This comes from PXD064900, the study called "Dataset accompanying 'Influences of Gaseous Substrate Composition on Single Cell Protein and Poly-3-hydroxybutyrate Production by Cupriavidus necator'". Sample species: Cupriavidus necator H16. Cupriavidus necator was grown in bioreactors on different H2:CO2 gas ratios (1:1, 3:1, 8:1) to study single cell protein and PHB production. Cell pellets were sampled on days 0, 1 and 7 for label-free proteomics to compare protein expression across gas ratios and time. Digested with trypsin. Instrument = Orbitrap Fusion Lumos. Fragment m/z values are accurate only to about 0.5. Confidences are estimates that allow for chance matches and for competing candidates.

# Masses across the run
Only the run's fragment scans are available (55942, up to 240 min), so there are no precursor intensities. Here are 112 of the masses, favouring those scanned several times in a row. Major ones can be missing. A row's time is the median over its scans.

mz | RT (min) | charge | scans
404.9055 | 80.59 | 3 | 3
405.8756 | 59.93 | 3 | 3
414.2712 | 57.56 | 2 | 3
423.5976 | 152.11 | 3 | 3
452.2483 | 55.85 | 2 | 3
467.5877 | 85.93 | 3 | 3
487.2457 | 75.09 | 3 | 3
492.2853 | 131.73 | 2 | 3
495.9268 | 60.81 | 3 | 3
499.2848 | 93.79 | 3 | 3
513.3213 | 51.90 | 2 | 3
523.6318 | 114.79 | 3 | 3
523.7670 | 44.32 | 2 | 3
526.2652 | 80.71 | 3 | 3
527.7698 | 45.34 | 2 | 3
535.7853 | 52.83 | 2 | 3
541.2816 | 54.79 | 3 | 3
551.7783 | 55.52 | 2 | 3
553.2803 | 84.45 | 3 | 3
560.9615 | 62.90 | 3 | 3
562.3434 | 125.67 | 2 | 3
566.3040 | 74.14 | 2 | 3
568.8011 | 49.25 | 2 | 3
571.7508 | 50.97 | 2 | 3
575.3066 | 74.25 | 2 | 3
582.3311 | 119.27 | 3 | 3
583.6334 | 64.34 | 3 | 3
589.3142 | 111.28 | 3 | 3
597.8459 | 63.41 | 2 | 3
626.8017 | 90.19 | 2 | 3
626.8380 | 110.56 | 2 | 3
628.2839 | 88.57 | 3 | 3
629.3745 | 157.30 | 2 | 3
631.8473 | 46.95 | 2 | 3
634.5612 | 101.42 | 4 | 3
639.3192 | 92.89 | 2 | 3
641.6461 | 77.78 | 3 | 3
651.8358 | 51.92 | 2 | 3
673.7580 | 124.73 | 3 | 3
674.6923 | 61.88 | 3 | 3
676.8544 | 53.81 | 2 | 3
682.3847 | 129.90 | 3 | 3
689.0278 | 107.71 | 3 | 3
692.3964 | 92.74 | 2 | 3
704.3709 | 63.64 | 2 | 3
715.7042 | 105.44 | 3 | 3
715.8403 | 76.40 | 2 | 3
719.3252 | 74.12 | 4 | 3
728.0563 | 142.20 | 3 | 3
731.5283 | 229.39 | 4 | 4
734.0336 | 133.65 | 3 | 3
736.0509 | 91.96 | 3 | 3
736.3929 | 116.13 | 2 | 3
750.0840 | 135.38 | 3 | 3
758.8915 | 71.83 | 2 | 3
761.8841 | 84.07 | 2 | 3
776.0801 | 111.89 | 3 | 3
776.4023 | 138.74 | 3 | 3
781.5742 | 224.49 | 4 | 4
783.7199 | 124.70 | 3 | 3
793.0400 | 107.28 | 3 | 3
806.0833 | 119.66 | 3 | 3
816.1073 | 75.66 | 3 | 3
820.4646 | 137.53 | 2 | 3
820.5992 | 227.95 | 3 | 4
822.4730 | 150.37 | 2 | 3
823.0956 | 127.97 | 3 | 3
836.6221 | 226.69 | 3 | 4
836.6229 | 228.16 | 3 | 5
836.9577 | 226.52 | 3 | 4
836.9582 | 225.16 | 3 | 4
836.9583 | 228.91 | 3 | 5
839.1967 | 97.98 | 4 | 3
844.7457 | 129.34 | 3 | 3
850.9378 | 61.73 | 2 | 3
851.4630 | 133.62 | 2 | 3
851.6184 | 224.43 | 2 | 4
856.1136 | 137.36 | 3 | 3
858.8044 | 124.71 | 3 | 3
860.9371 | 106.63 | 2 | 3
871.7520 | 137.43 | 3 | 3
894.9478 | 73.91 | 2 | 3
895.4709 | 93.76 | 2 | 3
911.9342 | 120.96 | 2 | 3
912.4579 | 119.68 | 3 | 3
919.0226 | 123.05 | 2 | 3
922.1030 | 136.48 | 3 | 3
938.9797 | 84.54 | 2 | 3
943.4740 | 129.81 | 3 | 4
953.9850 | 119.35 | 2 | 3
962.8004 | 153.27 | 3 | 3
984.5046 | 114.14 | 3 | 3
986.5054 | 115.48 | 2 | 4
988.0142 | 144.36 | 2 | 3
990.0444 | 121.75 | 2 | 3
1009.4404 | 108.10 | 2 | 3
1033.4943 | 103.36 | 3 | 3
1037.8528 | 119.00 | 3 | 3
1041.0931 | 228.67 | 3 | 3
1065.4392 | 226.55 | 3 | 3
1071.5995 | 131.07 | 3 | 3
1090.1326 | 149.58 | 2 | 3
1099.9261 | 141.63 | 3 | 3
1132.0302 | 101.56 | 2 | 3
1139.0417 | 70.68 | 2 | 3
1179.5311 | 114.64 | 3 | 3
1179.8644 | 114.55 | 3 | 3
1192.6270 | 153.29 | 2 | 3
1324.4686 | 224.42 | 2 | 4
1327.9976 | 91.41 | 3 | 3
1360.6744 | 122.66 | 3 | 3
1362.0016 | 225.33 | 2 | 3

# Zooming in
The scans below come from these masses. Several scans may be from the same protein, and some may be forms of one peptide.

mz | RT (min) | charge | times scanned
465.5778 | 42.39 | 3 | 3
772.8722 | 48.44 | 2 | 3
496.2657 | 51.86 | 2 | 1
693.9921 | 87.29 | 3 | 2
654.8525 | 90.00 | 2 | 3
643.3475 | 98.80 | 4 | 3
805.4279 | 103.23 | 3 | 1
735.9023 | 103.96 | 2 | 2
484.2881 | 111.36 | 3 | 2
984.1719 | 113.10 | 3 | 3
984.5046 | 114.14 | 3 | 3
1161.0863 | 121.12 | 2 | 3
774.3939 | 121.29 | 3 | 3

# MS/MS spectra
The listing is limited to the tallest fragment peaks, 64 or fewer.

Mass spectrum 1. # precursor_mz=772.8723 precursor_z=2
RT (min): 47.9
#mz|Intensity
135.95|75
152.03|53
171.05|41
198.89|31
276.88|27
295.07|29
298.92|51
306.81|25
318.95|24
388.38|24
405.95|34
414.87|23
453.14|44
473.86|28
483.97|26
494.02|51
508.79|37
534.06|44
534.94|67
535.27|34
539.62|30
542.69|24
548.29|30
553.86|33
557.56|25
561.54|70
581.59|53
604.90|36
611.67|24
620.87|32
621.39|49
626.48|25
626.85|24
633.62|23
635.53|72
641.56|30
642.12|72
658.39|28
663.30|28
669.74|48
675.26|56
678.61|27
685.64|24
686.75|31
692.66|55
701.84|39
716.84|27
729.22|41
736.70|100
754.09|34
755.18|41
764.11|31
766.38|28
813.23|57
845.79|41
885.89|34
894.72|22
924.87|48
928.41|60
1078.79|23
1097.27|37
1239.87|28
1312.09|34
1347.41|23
Sequence: VVAAM[+15.9949]EDPNPSVSGR (0.90)
From: Riboflavin biosynthesis protein RibD (ribD, Q0K7U6)
Fragment annotation:
a2+	171.05
y3+	318.95
prec-H2O++	764.11
y8+	813.23
y9+	928.41

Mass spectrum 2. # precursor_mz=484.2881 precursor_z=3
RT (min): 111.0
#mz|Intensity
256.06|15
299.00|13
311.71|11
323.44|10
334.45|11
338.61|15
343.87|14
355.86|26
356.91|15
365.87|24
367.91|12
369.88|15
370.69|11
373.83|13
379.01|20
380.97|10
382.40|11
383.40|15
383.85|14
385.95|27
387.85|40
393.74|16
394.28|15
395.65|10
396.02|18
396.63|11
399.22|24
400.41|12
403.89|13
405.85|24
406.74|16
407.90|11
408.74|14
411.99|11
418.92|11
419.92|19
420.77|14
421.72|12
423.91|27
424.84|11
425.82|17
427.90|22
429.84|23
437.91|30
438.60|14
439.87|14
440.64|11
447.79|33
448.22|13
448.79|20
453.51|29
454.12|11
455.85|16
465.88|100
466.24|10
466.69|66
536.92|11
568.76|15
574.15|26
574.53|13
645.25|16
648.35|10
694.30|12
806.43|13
Sequence: RIPALAALAGGIGDR (0.90)
From: Carbon monoxide dehydrogenase homolog, medium chain (coxM1, Q0KEI4)
Fragment annotation:
b8++	403.89
y6+	574.15
y7+	645.25
b8+	806.43

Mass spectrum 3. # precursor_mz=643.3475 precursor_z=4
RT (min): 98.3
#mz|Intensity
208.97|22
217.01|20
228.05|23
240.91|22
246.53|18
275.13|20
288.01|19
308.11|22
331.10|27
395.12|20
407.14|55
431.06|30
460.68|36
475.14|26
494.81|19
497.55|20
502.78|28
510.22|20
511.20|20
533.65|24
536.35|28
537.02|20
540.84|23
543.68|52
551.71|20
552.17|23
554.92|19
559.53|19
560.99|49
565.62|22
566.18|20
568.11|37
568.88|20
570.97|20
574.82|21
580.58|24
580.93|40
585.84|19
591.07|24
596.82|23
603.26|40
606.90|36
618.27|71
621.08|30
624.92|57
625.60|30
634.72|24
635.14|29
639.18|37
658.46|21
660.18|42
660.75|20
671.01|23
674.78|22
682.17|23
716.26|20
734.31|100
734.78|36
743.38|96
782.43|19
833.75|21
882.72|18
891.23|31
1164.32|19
Sequence: AHVVPVGEDQAPLIEQTNEIVRR (0.90)
From: Tryptophan--tRNA ligase (trpS, Q0KEA6)
Fragment annotation:
b2+	208.97
b3+	308.11
y2+	331.10
b8++	395.12
b4+	407.14
b11++	552.17
b6+	603.26
b7+	660.18
y12++	734.31
y15++	891.23

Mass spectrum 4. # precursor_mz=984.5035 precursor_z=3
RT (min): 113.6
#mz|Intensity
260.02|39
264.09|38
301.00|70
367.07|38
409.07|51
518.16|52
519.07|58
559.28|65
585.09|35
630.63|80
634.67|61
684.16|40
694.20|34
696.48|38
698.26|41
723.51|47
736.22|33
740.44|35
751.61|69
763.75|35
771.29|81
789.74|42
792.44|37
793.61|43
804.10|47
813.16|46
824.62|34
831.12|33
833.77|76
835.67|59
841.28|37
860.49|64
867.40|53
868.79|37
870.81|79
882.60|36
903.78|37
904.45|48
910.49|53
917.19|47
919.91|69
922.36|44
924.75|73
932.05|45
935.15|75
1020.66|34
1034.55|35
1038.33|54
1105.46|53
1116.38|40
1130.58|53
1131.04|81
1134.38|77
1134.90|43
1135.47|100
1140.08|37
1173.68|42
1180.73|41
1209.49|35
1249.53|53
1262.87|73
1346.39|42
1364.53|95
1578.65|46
Sequence: not identified

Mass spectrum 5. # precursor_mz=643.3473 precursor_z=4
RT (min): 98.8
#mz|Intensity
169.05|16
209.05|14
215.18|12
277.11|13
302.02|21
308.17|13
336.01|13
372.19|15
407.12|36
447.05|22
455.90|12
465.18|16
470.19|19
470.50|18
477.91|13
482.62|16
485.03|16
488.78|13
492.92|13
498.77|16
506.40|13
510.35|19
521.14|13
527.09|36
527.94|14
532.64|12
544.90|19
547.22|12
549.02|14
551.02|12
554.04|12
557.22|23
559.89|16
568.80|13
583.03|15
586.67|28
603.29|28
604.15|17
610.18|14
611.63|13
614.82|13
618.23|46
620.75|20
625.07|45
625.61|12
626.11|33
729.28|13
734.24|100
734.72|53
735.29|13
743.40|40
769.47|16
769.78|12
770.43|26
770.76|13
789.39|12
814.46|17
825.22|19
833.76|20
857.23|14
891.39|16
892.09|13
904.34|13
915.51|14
Same precursor as scan 3. Recurring here: scan 3's b2+, b3+, b4+, b6+, y12++ and y15++.
Sequence: AHVVPVGEDQAPLIEQTNEIVRR (0.90)
From: Tryptophan--tRNA ligase (trpS, Q0KEA6)
Fragment annotation:
b2+	209.05
b3+	308.17
b4+	407.12
b6+	603.29
y12++	734.24
b8+	789.39
y15++	891.39
b9+	904.34

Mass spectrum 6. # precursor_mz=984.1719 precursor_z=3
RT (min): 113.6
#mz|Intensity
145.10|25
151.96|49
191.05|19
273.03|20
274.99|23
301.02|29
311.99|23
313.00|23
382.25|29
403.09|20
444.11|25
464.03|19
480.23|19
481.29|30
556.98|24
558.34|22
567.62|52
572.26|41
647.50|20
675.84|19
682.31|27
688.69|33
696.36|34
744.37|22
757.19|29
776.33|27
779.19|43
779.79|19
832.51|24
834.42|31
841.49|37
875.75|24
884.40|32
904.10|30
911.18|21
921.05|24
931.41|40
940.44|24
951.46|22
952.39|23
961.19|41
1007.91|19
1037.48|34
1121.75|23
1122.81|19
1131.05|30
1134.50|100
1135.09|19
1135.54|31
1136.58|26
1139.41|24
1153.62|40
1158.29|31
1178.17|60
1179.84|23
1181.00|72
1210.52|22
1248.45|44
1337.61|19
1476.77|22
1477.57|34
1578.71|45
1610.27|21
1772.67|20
Sequence: TAQYQVQDGVAVITLDNPPVNGLGHSTR (0.90)
From: 3-hydroxyacyl-CoA dehydrogenase (H16_A1526, Q0KBG3)
Fragment annotation:
a2+	145.10
a3+	273.03
b3+	301.02
b4+	464.03
y5+	556.98
y13++	682.31
y8+	841.49
y25+++	884.40
y18++	931.41
y9+	940.44
y10+	1037.48
y22-H2O++	1121.75
y22++	1131.05
y11+	1134.50
y23++	1179.84
y12+	1248.45
y14+	1476.77

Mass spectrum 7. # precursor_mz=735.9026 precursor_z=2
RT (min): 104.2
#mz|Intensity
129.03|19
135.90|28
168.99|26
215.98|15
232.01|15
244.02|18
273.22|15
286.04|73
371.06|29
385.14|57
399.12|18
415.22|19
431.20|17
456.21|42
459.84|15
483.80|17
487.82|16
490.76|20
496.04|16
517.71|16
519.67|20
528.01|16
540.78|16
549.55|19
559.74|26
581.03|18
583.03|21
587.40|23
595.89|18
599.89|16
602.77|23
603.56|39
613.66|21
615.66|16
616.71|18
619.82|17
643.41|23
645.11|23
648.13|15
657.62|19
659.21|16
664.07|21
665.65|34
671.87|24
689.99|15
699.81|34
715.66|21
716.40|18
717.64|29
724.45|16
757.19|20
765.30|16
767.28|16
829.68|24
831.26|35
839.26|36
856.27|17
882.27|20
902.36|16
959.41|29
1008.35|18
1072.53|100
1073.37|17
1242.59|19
Sequence: VEGILQDM[+15.9949]LAPIR (0.98)
From: Tryptophan--tRNA ligase (trpS, Q0KEA6)
Fragment annotation:
b3+	286.04
a4+	371.06
y3+	385.14
b4+	399.12
y4+	456.21
y6+	716.40
y7+	831.26
b8+	902.36
y8+	959.41
y9+	1072.53
y9+ isotope	1073.37
y11+	1242.59

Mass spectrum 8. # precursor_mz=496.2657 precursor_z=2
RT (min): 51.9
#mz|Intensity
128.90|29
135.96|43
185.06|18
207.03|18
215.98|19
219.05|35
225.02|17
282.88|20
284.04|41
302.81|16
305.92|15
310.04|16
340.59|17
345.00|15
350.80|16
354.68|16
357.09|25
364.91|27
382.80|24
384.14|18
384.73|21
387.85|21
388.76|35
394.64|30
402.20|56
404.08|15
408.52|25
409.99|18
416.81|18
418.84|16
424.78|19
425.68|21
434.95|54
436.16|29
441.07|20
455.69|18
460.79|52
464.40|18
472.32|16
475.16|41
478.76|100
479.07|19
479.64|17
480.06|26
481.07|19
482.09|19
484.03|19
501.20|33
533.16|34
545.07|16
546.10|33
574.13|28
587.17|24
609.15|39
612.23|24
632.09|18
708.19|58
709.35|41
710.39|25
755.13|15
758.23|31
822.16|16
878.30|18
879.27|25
Sequence: LGIVEGM[+15.9949]TR (0.90)
From: 3-hydroxyacyl-CoA dehydrogenase (H16_A1526, Q0KBG3)
Fragment annotation:
b3+	284.04
y6++	354.68
y4+	480.06
y5+	609.15
y6+	708.19
y8+	878.30

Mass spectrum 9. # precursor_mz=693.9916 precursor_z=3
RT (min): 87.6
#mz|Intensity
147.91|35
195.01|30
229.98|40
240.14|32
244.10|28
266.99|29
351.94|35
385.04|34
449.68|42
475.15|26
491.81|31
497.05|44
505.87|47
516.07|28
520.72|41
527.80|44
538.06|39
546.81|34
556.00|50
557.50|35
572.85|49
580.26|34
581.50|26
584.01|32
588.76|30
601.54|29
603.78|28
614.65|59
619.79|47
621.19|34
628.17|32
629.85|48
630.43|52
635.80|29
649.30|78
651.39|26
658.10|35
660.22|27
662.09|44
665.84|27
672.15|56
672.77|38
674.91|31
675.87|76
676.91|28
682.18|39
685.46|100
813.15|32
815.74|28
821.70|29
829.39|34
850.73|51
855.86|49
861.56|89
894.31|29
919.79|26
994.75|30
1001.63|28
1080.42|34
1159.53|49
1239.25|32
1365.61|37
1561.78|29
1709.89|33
Sequence: M[+15.9949]FSDTDHAAM[+15.9949]QQALALAAR (0.90)
From: Riboflavin biosynthesis protein RibD (ribD, Q0K7U6)
Fragment annotation:
a2+	266.99
b9++ or b4+	497.05
y11++ or b5-H2O+	580.26
y6+	614.65
y7+	685.46
y11+	1159.53
b14-H2O+	1561.78

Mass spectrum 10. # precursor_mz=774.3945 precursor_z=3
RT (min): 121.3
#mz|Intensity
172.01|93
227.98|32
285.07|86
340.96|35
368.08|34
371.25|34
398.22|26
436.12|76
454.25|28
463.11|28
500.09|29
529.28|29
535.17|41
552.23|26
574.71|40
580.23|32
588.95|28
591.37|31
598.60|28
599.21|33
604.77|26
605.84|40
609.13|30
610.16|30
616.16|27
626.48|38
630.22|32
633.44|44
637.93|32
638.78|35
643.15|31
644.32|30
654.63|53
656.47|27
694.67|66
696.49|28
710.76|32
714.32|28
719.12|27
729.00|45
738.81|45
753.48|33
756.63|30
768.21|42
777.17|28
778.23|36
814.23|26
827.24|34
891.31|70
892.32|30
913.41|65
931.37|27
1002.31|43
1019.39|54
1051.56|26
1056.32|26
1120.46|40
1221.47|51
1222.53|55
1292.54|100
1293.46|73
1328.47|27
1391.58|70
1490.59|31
Sequence: GNITFANLVVATTQNNQVM[+15.9949]NR (0.99)
From: NAD-reducing hydrogenase HoxS subunit beta (hoxH, P22320)
Fragment annotation:
b2+	172.01
b3+	285.07
b4-H2O+	368.08
y3+	436.12
y4+	535.17
y12++	696.49
y6+	777.17
y7+	891.31
y7+ isotope	892.32
b9-NH3+	913.41
y8+	1019.39
y9+	1120.46
y10+	1221.47
y11+	1292.54
y11+ isotope	1293.46
y12+	1391.58
y13+	1490.59

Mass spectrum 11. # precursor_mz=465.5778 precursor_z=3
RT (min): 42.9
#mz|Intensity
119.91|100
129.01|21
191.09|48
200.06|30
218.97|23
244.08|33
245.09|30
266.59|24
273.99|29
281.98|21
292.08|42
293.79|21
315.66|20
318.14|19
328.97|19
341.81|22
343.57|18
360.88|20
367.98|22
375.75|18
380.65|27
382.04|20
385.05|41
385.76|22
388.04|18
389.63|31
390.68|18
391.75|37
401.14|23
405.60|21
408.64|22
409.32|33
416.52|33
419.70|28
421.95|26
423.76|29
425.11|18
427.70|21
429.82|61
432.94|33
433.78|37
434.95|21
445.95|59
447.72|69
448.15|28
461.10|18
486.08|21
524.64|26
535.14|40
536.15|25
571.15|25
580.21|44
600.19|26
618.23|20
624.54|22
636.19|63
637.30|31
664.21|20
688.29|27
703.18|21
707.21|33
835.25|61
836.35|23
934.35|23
Sequence: FAQNVGAATGPHPK (0.99)
From: 3-hydroxyacyl-CoA dehydrogenase (H16_A1526, Q0KBG3)
Fragment annotation:
Imm-F	119.91
y1-H2O+	129.01
y3++ or a2+	191.09
b2+	218.97
y2+	244.08
y8-H2O++ or b8++	380.65
y8++	389.63
y13+++	416.52
b4+	461.10
y11++	524.64
y5+	535.14
b6-NH3+	600.19
y6-H2O+	618.23
y13++ or b13++	624.54
y6+	636.19
y6+ isotope	637.30
b7+	688.29
y7+	707.21
y9+	835.25
y9+ isotope	836.35
y10+	934.35

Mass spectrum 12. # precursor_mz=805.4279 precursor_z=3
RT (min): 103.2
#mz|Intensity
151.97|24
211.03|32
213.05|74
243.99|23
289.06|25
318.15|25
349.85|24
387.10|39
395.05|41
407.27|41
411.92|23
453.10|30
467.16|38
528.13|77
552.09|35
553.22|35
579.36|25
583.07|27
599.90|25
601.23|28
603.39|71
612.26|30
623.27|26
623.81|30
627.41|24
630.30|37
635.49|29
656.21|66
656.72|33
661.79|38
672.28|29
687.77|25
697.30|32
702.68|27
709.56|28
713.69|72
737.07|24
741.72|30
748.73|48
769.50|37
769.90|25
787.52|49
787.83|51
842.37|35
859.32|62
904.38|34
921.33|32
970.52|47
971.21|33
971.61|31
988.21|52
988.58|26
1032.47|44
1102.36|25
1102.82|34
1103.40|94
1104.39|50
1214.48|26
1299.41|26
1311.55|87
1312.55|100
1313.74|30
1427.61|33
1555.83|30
Against scan 5, this peptide measures about 156.10 Da lighter. Recurring here: that scan's b4+, b6+ and b9+. Moved by the same mass, divided by the ion's charge: scan 5's y12++ to 656.21 (y11++ here).
Sequence: AHVVPVGEDQAPLIEQTNEIVR (0.99)
From: Tryptophan--tRNA ligase (trpS, Q0KEA6)
Fragment annotation:
y3+	387.10
b8++	395.05
b4+	407.27
b11++	552.09
b12++	601.23
b6+	603.39
y5-H2O+	612.26
y5+	630.30
y11++	656.21
b14++	713.69
b15-NH3++ or b15-H2O++	769.90
b16++	842.37
y7+	859.32
b9+	904.38
y8+	988.21
b10+	1032.47
b11+ or y20++	1103.40
y10+	1214.48
y11+	1311.55
b15+	1555.83

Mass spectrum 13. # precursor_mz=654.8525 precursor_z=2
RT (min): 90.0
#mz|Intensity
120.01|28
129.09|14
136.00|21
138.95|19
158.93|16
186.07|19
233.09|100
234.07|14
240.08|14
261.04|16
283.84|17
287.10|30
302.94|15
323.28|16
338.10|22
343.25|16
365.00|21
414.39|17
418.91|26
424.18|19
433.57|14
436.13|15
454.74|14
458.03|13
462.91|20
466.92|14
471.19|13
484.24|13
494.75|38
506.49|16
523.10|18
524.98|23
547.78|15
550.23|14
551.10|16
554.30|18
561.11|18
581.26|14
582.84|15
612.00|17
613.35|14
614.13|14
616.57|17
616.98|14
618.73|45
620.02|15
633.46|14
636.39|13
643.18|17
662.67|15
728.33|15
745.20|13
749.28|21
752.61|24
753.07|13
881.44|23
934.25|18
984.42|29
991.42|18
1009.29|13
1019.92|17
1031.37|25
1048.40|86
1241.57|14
Sequence: FLGGGQSLLAAM[+15.9949]K (0.99)
From: Carbon monoxide dehydrogenase homolog, medium chain (coxM1, Q0KEI4)
Fragment annotation:
a2+	233.09
b2+	261.04
y3+	365.00
y4+	436.13
y12++	581.26
y7+	749.28
y9+	934.25
y10+	991.42
y11-NH3+	1031.37
y11+	1048.40

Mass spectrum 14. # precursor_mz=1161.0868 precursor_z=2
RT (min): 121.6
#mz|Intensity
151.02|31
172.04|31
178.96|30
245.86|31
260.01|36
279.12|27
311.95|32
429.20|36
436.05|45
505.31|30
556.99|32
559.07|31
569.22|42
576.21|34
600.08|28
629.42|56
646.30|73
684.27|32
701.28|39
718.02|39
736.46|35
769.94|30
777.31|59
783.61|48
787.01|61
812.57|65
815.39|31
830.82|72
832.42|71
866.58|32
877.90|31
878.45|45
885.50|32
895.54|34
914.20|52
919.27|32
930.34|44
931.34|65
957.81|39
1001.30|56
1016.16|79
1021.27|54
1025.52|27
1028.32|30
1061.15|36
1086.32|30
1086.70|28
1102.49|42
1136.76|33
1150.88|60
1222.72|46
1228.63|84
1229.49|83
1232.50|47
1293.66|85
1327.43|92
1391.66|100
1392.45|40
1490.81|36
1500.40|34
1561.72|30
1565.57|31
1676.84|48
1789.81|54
Same neutral mass as scan 10, in a different charge state and at about the same time. Shared peaks include that scan's b2+, y3+, y6+, y12+ and y13+.
Sequence: GNITFANLVVATTQNNQVM[+15.9949]NR (0.90)
From: NAD-reducing hydrogenase HoxS subunit beta (hoxH, P22320)
Fragment annotation:
b2+	172.04
y3+	436.05
a5+	505.31
b7-NH3+	701.28
y6+	777.31
b9+	930.34
y12+	1391.66
y13+	1490.81

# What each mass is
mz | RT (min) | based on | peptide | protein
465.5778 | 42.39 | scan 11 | FAQNVGAATGPHPK | 3-hydroxyacyl-CoA dehydrogenase (Q0KBG3)
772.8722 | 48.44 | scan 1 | VVAAM[+15.9949]EDPNPSVSGR | ribD
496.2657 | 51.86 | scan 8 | LGIVEGM[+15.9949]TR | 3-hydroxyacyl-CoA dehydrogenase (Q0KBG3)
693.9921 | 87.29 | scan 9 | M[+15.9949]FSDTDHAAM[+15.9949]QQALALAAR | ribD
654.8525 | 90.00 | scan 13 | FLGGGQSLLAAM[+15.9949]K | coxM1
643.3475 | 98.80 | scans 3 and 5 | AHVVPVGEDQAPLIEQTNEIVRR | trpS
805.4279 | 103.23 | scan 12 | AHVVPVGEDQAPLIEQTNEIVR | trpS
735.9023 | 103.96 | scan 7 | VEGILQDM[+15.9949]LAPIR | trpS
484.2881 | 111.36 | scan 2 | RIPALAALAGGIGDR | coxM1
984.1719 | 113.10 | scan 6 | TAQYQVQDGVAVITLDNPPVNGLGHSTR | 3-hydroxyacyl-CoA dehydrogenase (Q0KBG3)
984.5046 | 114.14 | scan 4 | unlabelled | -
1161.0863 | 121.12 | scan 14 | GNITFANLVVATTQNNQVM[+15.9949]NR | hoxH
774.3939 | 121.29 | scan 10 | GNITFANLVVATTQNNQVM[+15.9949]NR | hoxH

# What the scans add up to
- Scans 1 and 9: 2 peptides of Riboflavin biosynthesis protein RibD (ribD, Q0K7U6). These scans cover residues 1-19 and 102-116 of its 371 residues.
- Scans 2 and 13: 2 peptides of Carbon monoxide dehydrogenase homolog, medium chain (coxM1, Q0KEI4). These scans cover residues 27-39 and 87-101 of its 266 residues.
- Scans 3, 5, 7 and 12: 3 peptides of Tryptophan--tRNA ligase (trpS, Q0KEA6). These scans cover residues 151-173 and 284-296 of its 344 residues.
- Scans 6, 8 and 11: 3 peptides of 3-hydroxyacyl-CoA dehydrogenase (H16_A1526, Q0KBG3). These scans cover residues 2-38 and 185-198 of its 693 residues.